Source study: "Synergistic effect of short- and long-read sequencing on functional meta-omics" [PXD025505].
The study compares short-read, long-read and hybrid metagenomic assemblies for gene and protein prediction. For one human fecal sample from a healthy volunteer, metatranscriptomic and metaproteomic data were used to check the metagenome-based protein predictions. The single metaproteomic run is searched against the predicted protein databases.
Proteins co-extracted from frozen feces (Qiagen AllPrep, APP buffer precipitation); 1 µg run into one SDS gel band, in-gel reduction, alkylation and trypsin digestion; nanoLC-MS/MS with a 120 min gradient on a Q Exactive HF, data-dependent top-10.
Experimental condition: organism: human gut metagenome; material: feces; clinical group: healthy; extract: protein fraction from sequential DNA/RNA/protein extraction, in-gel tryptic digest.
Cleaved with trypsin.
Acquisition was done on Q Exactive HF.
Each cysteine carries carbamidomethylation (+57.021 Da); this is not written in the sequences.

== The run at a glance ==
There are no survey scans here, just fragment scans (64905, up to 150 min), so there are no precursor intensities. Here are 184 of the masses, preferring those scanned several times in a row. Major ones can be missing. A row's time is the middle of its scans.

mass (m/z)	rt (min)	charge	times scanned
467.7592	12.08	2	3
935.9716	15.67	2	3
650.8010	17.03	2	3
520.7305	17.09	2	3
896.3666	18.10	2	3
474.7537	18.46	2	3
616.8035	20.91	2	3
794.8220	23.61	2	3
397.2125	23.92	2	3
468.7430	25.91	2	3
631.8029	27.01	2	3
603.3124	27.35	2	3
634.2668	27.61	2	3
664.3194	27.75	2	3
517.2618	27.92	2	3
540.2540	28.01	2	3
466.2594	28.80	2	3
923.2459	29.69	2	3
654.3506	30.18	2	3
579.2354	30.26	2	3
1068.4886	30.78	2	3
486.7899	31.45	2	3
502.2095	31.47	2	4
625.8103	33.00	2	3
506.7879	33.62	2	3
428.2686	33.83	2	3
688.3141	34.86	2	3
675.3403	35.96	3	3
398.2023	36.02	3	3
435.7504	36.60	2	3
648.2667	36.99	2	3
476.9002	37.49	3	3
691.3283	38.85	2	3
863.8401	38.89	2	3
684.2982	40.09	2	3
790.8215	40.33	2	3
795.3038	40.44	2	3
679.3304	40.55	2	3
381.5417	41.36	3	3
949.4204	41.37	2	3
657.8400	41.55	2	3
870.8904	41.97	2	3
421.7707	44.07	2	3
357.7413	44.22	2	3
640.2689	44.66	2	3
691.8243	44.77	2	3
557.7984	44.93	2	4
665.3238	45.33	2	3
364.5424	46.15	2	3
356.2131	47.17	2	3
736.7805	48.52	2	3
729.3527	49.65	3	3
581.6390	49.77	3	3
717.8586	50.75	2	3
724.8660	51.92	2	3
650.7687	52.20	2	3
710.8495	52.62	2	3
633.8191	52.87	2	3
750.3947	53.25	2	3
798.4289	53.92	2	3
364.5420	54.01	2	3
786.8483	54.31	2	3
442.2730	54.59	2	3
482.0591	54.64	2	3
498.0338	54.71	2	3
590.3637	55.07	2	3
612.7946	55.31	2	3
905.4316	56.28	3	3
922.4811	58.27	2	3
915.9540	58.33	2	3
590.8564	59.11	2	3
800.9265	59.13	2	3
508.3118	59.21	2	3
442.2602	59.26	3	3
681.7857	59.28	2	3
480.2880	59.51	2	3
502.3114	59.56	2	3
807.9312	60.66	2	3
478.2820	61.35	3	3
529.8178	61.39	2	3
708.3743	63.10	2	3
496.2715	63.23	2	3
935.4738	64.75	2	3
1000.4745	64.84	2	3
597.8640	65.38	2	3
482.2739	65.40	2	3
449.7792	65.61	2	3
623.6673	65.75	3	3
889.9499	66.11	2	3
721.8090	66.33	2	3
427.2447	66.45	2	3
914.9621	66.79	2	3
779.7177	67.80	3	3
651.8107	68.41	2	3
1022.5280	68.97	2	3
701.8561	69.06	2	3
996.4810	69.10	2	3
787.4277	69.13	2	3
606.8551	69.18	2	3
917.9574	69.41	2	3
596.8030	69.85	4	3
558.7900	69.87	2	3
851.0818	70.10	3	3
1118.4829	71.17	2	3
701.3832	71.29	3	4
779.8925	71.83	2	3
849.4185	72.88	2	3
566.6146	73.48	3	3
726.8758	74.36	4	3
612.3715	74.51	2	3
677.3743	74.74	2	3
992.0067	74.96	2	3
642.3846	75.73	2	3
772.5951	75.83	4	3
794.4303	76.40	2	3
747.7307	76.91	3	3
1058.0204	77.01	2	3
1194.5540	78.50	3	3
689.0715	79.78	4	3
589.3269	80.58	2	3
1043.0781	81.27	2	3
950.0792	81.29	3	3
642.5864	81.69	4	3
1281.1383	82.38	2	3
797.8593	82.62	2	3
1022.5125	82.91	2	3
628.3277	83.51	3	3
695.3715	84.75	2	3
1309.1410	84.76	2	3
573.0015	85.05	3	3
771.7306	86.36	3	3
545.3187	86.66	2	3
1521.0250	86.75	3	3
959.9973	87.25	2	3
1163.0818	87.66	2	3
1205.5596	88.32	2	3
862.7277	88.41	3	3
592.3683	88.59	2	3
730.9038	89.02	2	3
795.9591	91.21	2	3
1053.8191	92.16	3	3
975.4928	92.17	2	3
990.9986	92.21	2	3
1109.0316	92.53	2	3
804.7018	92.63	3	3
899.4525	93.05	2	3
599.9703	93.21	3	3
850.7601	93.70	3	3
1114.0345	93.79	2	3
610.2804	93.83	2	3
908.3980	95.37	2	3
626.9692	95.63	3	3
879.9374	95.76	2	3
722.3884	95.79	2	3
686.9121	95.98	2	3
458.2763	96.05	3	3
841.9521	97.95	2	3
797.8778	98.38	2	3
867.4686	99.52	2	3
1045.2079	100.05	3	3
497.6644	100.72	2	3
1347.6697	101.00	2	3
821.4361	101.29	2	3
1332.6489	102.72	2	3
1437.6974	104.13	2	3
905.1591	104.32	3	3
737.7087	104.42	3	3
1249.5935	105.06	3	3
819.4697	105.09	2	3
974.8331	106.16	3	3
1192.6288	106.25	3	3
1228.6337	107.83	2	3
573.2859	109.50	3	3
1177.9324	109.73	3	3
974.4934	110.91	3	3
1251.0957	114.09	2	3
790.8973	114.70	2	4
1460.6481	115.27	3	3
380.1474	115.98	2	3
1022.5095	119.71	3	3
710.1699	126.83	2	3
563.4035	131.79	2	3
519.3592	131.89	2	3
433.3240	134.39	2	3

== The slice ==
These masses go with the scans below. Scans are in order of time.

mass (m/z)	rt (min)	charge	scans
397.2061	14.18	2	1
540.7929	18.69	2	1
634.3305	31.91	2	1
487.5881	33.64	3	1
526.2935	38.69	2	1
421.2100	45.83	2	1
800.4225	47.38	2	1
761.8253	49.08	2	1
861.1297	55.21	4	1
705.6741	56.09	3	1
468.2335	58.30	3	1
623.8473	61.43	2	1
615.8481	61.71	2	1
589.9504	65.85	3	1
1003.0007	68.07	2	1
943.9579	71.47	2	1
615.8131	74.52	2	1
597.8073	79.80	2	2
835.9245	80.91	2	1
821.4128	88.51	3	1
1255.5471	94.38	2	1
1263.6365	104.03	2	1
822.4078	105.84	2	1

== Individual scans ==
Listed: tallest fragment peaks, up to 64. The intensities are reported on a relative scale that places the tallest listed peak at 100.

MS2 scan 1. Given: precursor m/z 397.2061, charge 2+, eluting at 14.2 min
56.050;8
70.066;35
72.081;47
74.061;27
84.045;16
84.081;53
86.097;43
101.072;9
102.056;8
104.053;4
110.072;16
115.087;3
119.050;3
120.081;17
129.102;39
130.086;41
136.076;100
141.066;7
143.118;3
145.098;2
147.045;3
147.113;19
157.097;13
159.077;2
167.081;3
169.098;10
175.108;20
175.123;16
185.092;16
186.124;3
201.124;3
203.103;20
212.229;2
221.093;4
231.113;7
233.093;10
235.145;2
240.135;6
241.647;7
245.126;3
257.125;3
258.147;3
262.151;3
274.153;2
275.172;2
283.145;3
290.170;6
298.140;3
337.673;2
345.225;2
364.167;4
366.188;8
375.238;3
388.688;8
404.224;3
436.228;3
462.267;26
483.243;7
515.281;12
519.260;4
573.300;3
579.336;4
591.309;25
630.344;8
Fragment annotation:
262.151	y2 +SR
375.238	y3 +L
462.267	y4 +S
591.309	y5 +E
203.103	b2 +TT
245.126	y2-17
573.300	y5-18
185.092	b2-18
74.061	a1
175.108	a2
84.045	imm. E-18
86.097	imm. L/I
102.056	imm. E
Top candidate: TTESLSR
Posterior probability: 0.65
Next best: none close

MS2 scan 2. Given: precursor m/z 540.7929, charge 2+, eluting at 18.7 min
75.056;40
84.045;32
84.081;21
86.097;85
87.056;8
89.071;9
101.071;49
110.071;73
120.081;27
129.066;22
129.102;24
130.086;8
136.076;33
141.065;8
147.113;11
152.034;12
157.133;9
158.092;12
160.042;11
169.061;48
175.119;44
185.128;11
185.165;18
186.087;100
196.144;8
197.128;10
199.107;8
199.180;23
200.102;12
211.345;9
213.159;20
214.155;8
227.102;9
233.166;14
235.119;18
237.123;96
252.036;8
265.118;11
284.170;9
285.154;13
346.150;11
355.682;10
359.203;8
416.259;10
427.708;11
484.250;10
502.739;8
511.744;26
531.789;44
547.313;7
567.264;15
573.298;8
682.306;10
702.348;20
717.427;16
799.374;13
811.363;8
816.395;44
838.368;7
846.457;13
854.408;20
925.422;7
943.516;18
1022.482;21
Fragment annotation:
175.119	y1 +R
547.313	y5
717.427	y7 +AV
846.457	y8 +E
943.516	y9 +P
235.119	b2 +HP
158.092	y1-17
346.150	b3-18
531.789	precursor-18^2+
84.045	imm. E-18
86.097	imm. L/I
110.071	imm. H
Top candidate: HPEAVATISR
Posterior probability: 0.99
Next best: none close

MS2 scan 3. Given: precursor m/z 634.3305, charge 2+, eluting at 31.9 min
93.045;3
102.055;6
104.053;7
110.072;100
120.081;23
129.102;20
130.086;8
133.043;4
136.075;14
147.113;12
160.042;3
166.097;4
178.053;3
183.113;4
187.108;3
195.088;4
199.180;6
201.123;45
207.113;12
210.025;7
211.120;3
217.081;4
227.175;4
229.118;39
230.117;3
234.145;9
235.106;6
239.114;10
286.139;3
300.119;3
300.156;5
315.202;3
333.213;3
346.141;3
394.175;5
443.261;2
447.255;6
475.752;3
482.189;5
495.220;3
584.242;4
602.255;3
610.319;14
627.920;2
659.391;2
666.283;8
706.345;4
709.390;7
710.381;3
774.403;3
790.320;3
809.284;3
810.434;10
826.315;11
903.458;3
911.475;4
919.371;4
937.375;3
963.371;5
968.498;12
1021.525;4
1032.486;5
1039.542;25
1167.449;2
Fragment annotation:
147.113	y1 +K
333.213	y3 +SV
447.255	y4 +N
610.319	y5 +Y
709.390	y6 +V
810.434	y7 +T
911.475	y8 +T
968.498	y9 +G
1039.542	y10 +A
229.118	b2 +VE
300.156	b3 +A
129.102	y1-18
130.086	y1-17
315.202	y3-18
475.752	y9-18^2+
1021.525	y10-18
201.123	a2
102.055	imm. E
136.075	imm. Y
Top candidate: VEAGTTVYNSVK
Posterior probability: 0.99
Next best: none close

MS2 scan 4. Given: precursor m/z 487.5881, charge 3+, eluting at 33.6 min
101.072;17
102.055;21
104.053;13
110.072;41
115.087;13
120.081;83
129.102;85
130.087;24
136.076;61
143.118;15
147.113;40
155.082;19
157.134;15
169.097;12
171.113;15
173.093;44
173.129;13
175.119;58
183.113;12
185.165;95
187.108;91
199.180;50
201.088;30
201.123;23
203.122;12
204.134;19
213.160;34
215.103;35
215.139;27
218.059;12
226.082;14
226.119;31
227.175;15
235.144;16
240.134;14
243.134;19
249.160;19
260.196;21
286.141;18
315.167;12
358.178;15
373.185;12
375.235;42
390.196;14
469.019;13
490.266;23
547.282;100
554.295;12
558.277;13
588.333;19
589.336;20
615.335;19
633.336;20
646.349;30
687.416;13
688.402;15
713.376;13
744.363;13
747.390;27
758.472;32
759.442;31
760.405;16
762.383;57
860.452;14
Fragment annotation:
175.119	y1 +R
375.235	y3 +TV
490.266	y4 +D
547.282	y5 +G
646.349	y6 +V
760.405	y7 +N
201.088	b2 +AE
554.295	b5 +KPQ
315.167	y6-17^2+
558.277	y10-17^2+
173.093	a2
373.185	PQF internal
101.072	imm. Q
102.055	imm. E
120.081	imm. F
Top candidate: AEKPQFNVGDTVR
Posterior probability: 0.99
Next best: none close

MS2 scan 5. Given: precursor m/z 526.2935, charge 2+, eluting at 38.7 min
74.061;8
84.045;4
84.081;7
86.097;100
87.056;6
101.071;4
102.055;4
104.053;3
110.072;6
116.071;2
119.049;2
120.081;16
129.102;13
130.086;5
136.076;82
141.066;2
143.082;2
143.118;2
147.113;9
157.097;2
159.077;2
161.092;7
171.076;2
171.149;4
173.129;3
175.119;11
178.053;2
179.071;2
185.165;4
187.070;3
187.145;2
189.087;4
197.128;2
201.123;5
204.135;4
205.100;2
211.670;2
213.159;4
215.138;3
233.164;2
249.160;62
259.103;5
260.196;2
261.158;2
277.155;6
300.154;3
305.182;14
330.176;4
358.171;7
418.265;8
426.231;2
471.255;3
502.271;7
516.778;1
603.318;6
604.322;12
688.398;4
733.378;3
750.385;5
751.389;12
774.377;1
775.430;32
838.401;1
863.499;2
Fragment annotation:
147.113	y1 +K
204.135	y2 +G
305.182	y3 +T
418.265	y4 +L
688.398	y7 +GNV
775.430	y8 +S
277.155	b2 +YI
129.102	y1-18
130.086	y1-17
249.160	a2
141.066	TG-18 internal
159.077	TG internal
173.129	IS-28 internal
185.165	VL-28 internal
187.145	LT-28 internal
197.128	LT-18 internal
201.123	IS internal
213.159	VL internal
215.138	LT internal
259.103	SGN internal
358.171	SGNV internal
74.061	imm. T
84.081	imm. K-17
86.097	imm. L/I
87.056	imm. N
136.076	imm. Y
Top candidate: YISGNVLTGK
Posterior probability: 0.99
Next best: none close

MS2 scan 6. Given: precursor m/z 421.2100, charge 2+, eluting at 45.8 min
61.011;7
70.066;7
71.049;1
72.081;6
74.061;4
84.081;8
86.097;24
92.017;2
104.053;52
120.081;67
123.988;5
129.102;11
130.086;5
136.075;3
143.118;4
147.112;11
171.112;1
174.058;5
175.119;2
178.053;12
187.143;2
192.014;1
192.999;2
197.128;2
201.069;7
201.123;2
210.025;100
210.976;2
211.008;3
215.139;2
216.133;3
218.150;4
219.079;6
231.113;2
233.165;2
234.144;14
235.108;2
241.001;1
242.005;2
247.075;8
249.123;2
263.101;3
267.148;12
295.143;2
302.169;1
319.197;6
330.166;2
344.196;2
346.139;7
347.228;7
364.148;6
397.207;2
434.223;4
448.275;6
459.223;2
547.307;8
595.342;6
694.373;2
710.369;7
Fragment annotation:
147.112	y1 +K
234.144	y2 +S
347.228	y3 +L
448.275	y4 +T
595.342	y5 +F
710.369	y6 +D
247.075	b2 +MD
129.102	y1-18
130.086	y1-17
216.133	y2-18
219.079	a2
187.143	TL-28 internal
197.128	TL-18 internal
201.123	LS internal
215.139	TL internal
231.113	FT-18 internal
235.108	DF-28 internal
249.123	FT internal
263.101	DF internal
302.169	TLS internal
346.139	DFT-18 internal
364.148	DFT internal
74.061	imm. T
84.081	imm. K-17
86.097	imm. L/I
104.053	imm. M
120.081	imm. F
Top candidate: MDFTLSK
Posterior probability: 0.99
Next best: none close

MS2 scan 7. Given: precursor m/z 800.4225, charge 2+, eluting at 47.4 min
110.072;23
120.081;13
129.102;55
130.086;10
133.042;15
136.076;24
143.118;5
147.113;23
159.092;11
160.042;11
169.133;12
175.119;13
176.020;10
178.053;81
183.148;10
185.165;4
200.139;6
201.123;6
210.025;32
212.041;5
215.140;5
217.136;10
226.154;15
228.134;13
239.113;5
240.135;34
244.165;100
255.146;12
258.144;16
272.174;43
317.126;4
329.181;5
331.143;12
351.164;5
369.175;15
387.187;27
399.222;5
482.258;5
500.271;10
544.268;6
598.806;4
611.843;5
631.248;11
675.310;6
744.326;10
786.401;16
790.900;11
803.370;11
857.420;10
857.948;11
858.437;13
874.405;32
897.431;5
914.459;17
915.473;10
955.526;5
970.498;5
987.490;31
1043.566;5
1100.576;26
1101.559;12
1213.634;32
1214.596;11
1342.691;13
Fragment annotation:
147.113	y1 +K
244.165	y2 +P
544.268	y5 +AND
675.310	y6 +M
803.370	y7 +Q
874.405	y8 +A
987.490	y9 +L
1100.576	y10 +L
1342.691	y12 +EI
258.144	b2 +EK
387.187	b3 +E
500.271	b4 +I
129.102	y1-18
130.086	y1-17
226.154	y2-18
240.135	b2-18
369.175	b3-18
482.258	b4-18
317.126	MAN internal
331.143	AQM internal
Top candidate: EKEILLAQMANDPK
Posterior probability: 0.99
Next best: none close

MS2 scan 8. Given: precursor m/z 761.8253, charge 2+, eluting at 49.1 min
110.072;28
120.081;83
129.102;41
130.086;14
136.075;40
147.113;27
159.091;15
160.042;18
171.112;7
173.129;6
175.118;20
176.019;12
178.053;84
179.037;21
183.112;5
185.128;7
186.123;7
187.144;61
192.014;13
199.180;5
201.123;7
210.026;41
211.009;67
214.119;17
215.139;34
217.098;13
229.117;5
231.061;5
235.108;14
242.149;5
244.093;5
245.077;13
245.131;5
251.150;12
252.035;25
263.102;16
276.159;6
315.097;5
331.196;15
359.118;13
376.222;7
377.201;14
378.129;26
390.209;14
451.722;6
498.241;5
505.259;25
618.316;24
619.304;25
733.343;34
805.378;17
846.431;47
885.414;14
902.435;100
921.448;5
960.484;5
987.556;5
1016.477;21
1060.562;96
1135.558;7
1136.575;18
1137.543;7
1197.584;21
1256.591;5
Fragment annotation:
147.113	y1 +K
377.201	y3 +TE
505.259	y5 +GA
619.304	y6 +N
805.378	y7 +W
902.435	y8 +P
451.722	y8^2+
1016.477	y9 +N
263.102	b2 +FD
378.129	b3 +D
129.102	y1-18
130.086	y1-17
885.414	y8-17
235.108	a2
359.118	DEN internal
120.081	imm. F
159.091	imm. W
Top candidate: FDDENPWNGATEK
Posterior probability: 0.99
Next best: none close

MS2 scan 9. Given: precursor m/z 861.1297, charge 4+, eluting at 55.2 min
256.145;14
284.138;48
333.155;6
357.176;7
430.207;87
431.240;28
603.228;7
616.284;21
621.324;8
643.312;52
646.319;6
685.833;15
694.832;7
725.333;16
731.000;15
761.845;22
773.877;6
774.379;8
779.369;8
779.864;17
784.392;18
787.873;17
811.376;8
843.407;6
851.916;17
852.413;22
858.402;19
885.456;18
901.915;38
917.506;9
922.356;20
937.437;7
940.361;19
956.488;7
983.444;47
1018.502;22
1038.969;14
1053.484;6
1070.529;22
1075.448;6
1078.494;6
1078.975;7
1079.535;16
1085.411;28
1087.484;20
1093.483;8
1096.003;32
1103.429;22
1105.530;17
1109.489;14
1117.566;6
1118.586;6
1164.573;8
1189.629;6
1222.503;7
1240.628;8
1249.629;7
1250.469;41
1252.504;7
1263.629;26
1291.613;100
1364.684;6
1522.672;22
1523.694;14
Fragment annotation:
431.240	y4
643.312	y6 +PD
885.456	y8 +NK
956.488	y9 +A
1070.529	y10 +N
1240.628	y12 +GI
779.369	y15^2+ +SDD
858.402	y17^2+ +GT
901.915	y18^2+ +S
983.444	y19^2+ +Y
1096.003	y21^2+ +PQ
731.000	y21^3+
603.228	b5
940.361	b8 +SYS
1103.429	b9 +Y
1038.969	y20-17^2+
1087.484	y21-17^2+
922.356	b8-18
1085.411	b9-18
779.864	y15^2+ isotope
Top candidate: ASHFCSYSYFPQYSGTSDDGINANKPDGQAR picked at isotope +1
Posterior probability: 0.90
Next best: none close

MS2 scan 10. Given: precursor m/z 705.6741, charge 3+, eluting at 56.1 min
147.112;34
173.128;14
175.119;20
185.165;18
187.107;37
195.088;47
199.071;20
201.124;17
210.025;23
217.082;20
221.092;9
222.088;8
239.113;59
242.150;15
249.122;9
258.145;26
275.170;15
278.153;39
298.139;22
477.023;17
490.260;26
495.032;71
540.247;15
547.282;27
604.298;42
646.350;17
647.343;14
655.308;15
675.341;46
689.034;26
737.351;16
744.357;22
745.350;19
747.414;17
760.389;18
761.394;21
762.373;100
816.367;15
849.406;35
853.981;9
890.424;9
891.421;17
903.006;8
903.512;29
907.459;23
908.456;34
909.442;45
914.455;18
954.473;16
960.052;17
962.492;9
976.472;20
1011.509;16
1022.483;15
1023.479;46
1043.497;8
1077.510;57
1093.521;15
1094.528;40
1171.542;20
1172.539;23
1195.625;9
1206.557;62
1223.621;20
Fragment annotation:
147.112	y1 +K
275.170	y2 +Q
490.260	y4 +SQ
604.298	y5 +N
675.341	y6 +A
762.373	y7 +S
909.442	y8 +F
891.421	y15^2+
976.472	y17^2+ +GI
221.092	b2 +YG
849.406	b7
962.492	b8 +L
1077.510	b9 +D
1206.557	b10 +E
258.145	y2-17
744.357	y7-18
745.350	y7-17
Top candidate: YGITREELDEFSANSQQK
Posterior probability: 0.99
Next best: none close

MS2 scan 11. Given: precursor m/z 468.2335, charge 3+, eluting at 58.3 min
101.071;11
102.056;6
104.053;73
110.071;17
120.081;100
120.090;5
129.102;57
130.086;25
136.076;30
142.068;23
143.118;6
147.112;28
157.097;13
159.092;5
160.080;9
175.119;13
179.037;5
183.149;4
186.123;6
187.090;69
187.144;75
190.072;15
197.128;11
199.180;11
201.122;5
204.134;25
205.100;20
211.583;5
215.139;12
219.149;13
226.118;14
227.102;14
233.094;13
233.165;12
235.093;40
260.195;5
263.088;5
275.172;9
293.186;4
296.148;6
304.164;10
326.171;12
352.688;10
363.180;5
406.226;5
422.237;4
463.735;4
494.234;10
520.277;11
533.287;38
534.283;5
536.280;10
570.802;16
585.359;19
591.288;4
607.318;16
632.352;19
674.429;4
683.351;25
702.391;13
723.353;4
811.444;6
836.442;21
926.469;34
Fragment annotation:
147.112	y1 +K
204.134	y2 +G
275.172	y3 +A
422.237	y4 +F
536.280	y5 +N
683.351	y6 +F
811.444	y7 +K
406.226	y7^2+
926.469	y8 +D
463.735	y8^2+
520.277	y9^2+ +I
570.802	y10^2+ +T
263.088	b2 +MM
129.102	y1-18
130.086	y1-17
186.123	y2-18
235.093	a2
104.053	imm. M
120.081	imm. F
Top candidate: MMTIDKFNFAGK
Posterior probability: 0.99
Next best: none close

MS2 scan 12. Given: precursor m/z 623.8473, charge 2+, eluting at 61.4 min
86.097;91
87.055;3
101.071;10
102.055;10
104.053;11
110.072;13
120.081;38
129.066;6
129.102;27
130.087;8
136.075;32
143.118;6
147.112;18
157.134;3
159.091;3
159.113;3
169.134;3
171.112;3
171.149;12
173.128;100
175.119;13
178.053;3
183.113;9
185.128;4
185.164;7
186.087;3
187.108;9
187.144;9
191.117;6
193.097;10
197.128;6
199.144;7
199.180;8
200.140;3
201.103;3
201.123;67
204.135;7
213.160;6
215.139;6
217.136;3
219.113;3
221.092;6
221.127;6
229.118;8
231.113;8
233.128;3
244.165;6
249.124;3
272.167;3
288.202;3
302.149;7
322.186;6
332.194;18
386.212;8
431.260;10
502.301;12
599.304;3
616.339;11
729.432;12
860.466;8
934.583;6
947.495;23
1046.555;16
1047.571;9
Fragment annotation:
147.112	y1 +K
204.135	y2 +G
332.194	y4 +GA
431.260	y5 +V
502.301	y6 +A
616.339	y7 +N
729.432	y8 +L
860.466	y9 +M
947.495	y10 +S
1046.555	y11 +V
201.123	b2 +TV
129.102	y1-18
130.087	y1-17
187.108	y2-17
599.304	y7-17
183.113	b2-18
173.128	a2
101.071	GA-28 internal
129.066	GA internal
143.118	AV-28 internal
171.112	AV internal
171.149	VV-28 internal
186.087	NA internal
199.144	VV internal
86.097	imm. L/I
87.055	imm. N
104.053	imm. M
Top candidate: TVVSMLNAVGAGK
Posterior probability: 0.90
Next best: none close

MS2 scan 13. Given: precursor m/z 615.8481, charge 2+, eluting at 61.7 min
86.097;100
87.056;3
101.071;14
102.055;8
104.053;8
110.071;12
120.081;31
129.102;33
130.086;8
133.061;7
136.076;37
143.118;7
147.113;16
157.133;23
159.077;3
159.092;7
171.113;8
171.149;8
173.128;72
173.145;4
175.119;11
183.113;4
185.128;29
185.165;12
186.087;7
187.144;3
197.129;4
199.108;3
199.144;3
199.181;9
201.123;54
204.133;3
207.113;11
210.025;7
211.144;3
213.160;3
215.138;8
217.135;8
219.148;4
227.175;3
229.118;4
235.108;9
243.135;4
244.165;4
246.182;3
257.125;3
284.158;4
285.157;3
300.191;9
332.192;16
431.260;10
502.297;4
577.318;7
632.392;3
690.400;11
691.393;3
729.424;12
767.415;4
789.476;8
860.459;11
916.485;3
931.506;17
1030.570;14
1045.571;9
Fragment annotation:
147.113	y1 +K
204.133	y2 +G
332.192	y4 +GA
431.260	y5 +V
502.297	y6 +A
729.424	y8 +LN
860.459	y9 +M
931.506	y10 +A
1030.570	y11 +V
201.123	b2 +TV
300.191	b3 +V
129.102	y1-18
130.086	y1-17
183.113	b2-18
173.128	a2
143.118	VA-28 internal
171.113	VA internal
171.149	VV-28 internal
186.087	NA internal
199.144	VV internal
285.157	NAV internal
86.097	imm. L/I
87.056	imm. N
104.053	imm. M
Top candidate: TVVAMLNAVGAGK
Posterior probability: 0.99
Next best: none close

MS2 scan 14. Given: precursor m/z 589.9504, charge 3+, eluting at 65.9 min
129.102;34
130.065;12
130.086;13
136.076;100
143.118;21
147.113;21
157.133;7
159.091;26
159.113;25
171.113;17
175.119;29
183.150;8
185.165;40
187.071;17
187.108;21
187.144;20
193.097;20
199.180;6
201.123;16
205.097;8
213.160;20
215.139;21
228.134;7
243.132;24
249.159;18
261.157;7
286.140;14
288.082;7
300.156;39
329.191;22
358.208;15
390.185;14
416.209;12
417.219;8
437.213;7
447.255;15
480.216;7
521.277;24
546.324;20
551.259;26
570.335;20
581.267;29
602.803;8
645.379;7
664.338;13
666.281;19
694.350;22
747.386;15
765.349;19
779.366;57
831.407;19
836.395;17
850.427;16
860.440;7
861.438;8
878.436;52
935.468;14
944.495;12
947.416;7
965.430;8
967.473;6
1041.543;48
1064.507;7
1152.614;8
Fragment annotation:
175.119	y1 +R
581.267	y5
694.350	y6 +L
831.407	y7 +H
416.209	y7^2+
944.495	y8 +L
1041.543	y9 +P
521.277	y9^2+
602.803	y10^2+ +Y
171.113	b2 +LG
286.140	b3 +D
143.118	a2
288.082	GDD internal
136.076	imm. Y
Top candidate: LGDDYYPLHLGAYDR
Posterior probability: 0.99
Next best: none close

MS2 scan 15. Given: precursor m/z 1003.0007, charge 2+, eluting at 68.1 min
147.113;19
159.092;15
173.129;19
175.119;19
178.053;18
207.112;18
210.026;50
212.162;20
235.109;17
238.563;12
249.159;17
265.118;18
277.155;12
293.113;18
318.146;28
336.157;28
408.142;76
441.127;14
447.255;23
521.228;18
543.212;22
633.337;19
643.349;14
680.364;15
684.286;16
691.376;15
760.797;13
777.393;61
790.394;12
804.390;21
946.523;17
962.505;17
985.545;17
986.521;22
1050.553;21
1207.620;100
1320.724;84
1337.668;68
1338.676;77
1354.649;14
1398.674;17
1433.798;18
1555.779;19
Fragment annotation:
147.113	y1 +K
962.505	y8
1207.620	y11 +GTS
1320.724	y12 +L
1433.798	y13 +L
293.113	b2 +YE
408.142	b3 +D
684.286	b5 +YL
1398.674	b12-18
265.118	a2
318.146	TSF-18 internal
336.157	TSF internal
521.228	EDYL internal
Top candidate: YEDYLLGTSFARPCIAK picked at isotope +1
Posterior probability: 0.90
Next best: none close

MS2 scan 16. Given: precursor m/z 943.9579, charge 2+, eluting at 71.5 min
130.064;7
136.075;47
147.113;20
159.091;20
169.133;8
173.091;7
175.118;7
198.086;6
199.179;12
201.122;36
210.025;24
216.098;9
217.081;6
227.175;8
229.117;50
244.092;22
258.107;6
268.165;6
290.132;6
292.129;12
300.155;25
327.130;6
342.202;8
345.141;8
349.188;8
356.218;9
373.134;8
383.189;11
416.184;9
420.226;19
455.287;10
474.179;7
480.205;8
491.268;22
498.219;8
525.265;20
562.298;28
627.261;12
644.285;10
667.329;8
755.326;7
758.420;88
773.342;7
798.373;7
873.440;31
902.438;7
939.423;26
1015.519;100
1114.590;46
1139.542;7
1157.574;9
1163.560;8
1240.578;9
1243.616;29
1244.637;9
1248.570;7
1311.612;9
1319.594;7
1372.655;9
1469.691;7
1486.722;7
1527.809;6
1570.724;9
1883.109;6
Fragment annotation:
147.113	y1 +K
349.188	y3 +MA
420.226	y4 +A
491.268	y5 +A
562.298	y6 +A
758.420	y8 +PV
873.440	y9 +D
1015.519	y11 +AA
1114.590	y12 +V
1243.616	y13 +E
1372.655	y14 +E
1486.722	y15 +N
229.117	b2 +DL
300.155	b3 +A
644.285	b6 +TNE
1469.691	y15-17
1570.724	y16-17
383.189	b4-18
498.219	b5-17
627.261	b6-17
755.326	b7-18
201.122	a2
173.091	AT internal
198.086	TN-18 internal
216.098	TN internal
244.092	NE internal
258.107	AAD internal
268.165	PVA internal
327.130	TNE-18 internal
345.141	TNE internal
373.134	NEE internal
474.179	TNEE internal
Top candidate: DLATNEEVAADPVAAAMAK
Posterior probability: 0.99
Next best: none close

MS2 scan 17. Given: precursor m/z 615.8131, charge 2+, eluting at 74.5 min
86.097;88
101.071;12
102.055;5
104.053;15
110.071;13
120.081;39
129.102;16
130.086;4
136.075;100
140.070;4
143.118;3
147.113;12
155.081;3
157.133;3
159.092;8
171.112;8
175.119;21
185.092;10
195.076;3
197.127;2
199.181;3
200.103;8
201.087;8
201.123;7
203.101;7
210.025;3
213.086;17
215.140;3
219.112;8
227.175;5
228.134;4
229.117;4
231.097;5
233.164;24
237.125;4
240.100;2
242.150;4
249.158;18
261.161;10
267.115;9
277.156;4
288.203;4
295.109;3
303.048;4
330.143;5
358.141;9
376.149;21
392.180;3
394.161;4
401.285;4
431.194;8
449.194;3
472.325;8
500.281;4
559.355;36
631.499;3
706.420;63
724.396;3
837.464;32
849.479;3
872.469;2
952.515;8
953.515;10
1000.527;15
Fragment annotation:
175.119	y1 +R
288.203	y2 +I
401.285	y3 +I
472.325	y4 +A
559.355	y5 +S
706.420	y6 +F
837.464	y7 +M
1000.527	y8 +Y
231.097	b2 +ET
394.161	b3 +Y
213.086	b2-18
376.149	b3-18
102.055	a1
203.101	a2
199.181	II-28 internal
227.175	II internal
267.115	YM-28 internal
295.109	YM internal
86.097	imm. L/I
104.053	imm. M
120.081	imm. F
136.075	imm. Y
Top candidate: ETYMFSAIIR
Posterior probability: 0.99
Next best: none close

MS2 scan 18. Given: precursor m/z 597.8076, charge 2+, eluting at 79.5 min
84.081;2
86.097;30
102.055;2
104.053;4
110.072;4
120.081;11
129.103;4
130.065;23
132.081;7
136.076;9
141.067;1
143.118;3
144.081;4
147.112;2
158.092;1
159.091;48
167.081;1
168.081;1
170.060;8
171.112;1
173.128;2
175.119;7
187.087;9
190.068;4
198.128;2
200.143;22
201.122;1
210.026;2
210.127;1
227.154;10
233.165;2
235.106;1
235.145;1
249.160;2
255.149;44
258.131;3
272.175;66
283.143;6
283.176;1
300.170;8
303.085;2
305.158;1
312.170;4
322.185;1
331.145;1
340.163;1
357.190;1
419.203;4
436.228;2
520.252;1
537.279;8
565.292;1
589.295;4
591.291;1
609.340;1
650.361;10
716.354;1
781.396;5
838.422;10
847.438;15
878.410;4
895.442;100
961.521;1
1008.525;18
Fragment annotation:
175.119	y1 +R
322.185	y2 +F
436.228	y3 +N
537.279	y4 +T
650.361	y5 +L
781.396	y6 +M
838.422	y7 +G
895.442	y8 +G
1008.525	y9 +L
300.170	b2 +WL
357.190	b3 +G
158.092	y1-17
305.158	y2-17
419.203	y3-17
520.252	y4-17
878.410	y8-17
272.175	a2
589.295	precursor-17^2+
143.118	LG-28 internal
171.112	LG internal
86.097	imm. L/I
104.053	imm. M
120.081	imm. F
159.091	imm. W
Top candidate: WLGGMLTNFR
Posterior probability: 0.99
Next best: none close

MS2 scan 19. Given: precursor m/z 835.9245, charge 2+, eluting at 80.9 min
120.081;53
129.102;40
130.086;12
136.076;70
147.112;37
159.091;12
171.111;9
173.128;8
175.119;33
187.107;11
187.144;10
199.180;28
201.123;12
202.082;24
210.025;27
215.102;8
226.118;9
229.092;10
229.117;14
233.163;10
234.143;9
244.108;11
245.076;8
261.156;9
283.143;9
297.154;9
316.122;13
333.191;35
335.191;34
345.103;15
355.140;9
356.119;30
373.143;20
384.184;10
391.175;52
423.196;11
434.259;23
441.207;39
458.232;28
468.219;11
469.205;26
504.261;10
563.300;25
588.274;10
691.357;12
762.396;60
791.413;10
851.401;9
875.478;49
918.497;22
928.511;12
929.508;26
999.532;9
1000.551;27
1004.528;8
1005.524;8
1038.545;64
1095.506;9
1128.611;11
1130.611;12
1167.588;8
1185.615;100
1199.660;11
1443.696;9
Fragment annotation:
147.112	y1 +K
234.143	y2 +S
335.191	y3 +T
434.259	y4 +V
563.300	y5 +E
691.357	y6 +Q
762.396	y7 +A
875.478	y8 +L
1038.545	y9 +Y
1185.615	y10 +F
229.092	b3 +GGN
316.122	b4 +S
373.143	b5 +G
129.102	y1-18
130.086	y1-17
1167.588	y10-18
356.119	b5-17
468.219	b6-18
469.205	b6-17
171.111	GI internal
173.128	VT-28 internal
201.123	VT internal
202.082	NS internal
229.117	EV internal
233.163	IF-28 internal
261.156	IF internal
120.081	imm. F
136.076	imm. Y
Top candidate: GGNSGIFYLAQEVTSK
Posterior probability: 0.99
Next best: none close

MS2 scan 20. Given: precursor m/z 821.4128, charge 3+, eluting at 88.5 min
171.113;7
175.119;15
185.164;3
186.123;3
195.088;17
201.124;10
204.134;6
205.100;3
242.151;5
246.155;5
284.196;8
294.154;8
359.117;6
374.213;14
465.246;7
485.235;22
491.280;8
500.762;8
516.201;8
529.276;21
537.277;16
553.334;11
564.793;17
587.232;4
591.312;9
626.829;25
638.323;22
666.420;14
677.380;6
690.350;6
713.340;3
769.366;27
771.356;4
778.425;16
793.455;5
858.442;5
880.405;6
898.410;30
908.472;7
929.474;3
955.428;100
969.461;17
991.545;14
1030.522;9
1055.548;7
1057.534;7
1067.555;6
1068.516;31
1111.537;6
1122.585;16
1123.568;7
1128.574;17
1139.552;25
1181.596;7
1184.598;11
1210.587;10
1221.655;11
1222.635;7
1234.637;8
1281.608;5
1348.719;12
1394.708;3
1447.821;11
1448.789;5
Fragment annotation:
175.119	y1 +R
246.155	y2 +A
374.213	y4 +GA
537.277	y5 +Y
638.323	y6 +T
769.366	y7 +M
898.410	y8 +E
955.428	y9 +G
1068.516	y10 +I
1139.552	y11 +A
1210.587	y12 +A
171.113	b2 +LG
284.196	b3 +I
553.334	b6 +PTA
666.420	b7 +L
1394.708	b15
880.405	y8-18
1234.637	b13-18
242.151	AIG internal
Top candidate: LGIPTALTNDANAAAIGEMTYGAAR
Posterior probability: 0.99
Next best: none close
Probably mixed in: EVPHGGLPAAAGAIVMNVTSVSSLGK (3+, m/z 821.44): y2 204.134, y5 491.280, y7 677.380, y8 778.425, b9 858.442, y10 991.545, b12 1057.534, y11 1122.585, b13 1128.574, y12 1221.655

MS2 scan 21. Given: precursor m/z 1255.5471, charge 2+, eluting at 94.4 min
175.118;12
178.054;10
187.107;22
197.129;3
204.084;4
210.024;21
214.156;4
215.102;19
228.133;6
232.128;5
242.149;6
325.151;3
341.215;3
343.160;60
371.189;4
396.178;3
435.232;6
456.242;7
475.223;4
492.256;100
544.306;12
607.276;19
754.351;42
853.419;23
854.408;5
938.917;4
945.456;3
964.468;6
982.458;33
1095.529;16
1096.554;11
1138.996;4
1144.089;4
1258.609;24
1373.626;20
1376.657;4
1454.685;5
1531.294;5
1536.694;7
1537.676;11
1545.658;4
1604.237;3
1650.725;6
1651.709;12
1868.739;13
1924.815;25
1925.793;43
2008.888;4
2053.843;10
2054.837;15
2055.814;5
Fragment annotation:
175.118	y1 +R
435.232	y3 +PY
492.256	y4 +G
607.276	y5 +D
754.351	y6 +F
853.419	y7 +V
982.458	y8 +E
1095.529	y9 +I
1258.609	y10 +Y
1373.626	y11 +D
1536.694	y12 +Y
1651.709	y13 +N(+0.98)
1925.793	y16 +GGC
2054.837	y17 +E
215.102	b2 +DV
343.160	b3 +Q
456.242	b4 +L
475.223	y4-17
325.151	b3-18
187.107	a2
214.156	QL-28 internal
228.133	VQ internal
242.149	QL internal
341.215	VQL internal
371.189	QLE internal
Top candidate: DVQLEGGCN(+0.98)YDYIEVFDGPYR
Posterior probability: 0.85
Next best: DVQLEGGCNYDYIEVFDGPYR picked at isotope +1 (confidence 0.05)
A deamidated peptide is hard to tell from a heavier isotope of the unmodified one.

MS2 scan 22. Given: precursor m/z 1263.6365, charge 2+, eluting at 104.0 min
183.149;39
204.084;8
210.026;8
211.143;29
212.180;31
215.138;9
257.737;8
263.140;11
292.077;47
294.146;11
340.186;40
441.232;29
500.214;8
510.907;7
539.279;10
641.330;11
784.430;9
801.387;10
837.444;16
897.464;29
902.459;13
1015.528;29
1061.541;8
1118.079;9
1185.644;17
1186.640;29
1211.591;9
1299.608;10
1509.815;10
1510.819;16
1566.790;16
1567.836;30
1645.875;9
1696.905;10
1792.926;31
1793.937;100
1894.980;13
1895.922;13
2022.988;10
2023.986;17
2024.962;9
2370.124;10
Fragment annotation:
539.279	y5
902.459	y8 +SYL
1015.528	y9 +I
1185.644	y11 +GL
1510.819	y14 +PN(+0.98)I
1567.836	y15 +G
784.430	y15^2+
1696.905	y16 +E
1793.937	y17 +P
897.464	y17^2+
1894.980	y18 +T
2023.986	y19 +E
292.077	b2 +MC
183.149	PI-28 internal
211.143	PI internal
340.186	PIE internal
441.232	PIET internal
500.214	CPIE internal
1186.640	y11 isotope
Top candidate: MCPIETPEGPN(+0.98)IGLISYLASYAK picked at isotope +1
Posterior probability: 0.90
Next best: none close

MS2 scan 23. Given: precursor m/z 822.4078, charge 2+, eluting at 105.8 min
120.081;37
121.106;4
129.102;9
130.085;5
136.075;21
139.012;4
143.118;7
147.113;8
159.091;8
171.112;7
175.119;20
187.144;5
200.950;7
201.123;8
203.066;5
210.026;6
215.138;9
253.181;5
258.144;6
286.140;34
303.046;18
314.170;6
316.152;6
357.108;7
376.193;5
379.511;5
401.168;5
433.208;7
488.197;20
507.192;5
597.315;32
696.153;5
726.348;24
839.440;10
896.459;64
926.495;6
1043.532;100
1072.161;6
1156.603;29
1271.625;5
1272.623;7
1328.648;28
Fragment annotation:
175.119	y1 +R
597.315	y5
726.348	y6 +E
839.440	y7 +L
896.459	y8 +G
1043.532	y9 +F
1156.603	y10 +I
1271.625	y11 +D
1328.648	y12 +G
203.066	b2 +SD
316.152	b3 +I
488.197	b5 +GD
376.193	y3-17
143.118	IG-28 internal
171.112	IG internal
286.140	DIG internal
401.168	DIGD internal
433.208	GDIF internal
120.081	imm. F
1272.623	y11 isotope
Top candidate: SDIGDIFGLEGFAFR
Posterior probability: 0.99
Next best: none close

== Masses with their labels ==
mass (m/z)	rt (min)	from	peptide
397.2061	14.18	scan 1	TTESLSR (uncertain)
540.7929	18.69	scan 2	HPEAVATISR
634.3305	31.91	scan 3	VEAGTTVYNSVK
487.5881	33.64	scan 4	AEKPQFNVGDTVR
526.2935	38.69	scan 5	YISGNVLTGK
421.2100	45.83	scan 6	MDFTLSK
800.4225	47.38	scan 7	EKEILLAQMANDPK
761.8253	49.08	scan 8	FDDENPWNGATEK
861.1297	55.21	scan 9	ASHFCSYSYFPQYSGTSDDGINANKPDGQAR picked at isotope +1
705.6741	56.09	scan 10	YGITREELDEFSANSQQK
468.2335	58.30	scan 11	MMTIDKFNFAGK
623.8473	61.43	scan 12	TVVSMLNAVGAGK
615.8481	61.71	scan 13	TVVAMLNAVGAGK
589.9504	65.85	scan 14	LGDDYYPLHLGAYDR
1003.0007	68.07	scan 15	YEDYLLGTSFARPCIAK picked at isotope +1
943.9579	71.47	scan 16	DLATNEEVAADPVAAAMAK
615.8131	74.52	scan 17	ETYMFSAIIR
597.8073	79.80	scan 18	WLGGMLTNFR
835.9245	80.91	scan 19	GGNSGIFYLAQEVTSK
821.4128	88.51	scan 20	LGIPTALTNDANAAAIGEMTYGAAR
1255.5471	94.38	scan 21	DVQLEGGCN(+0.98)YDYIEVFDGPYR
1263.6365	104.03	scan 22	MCPIETPEGPN(+0.98)IGLISYLASYAK picked at isotope +1
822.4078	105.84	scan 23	SDIGDIFGLEGFAFR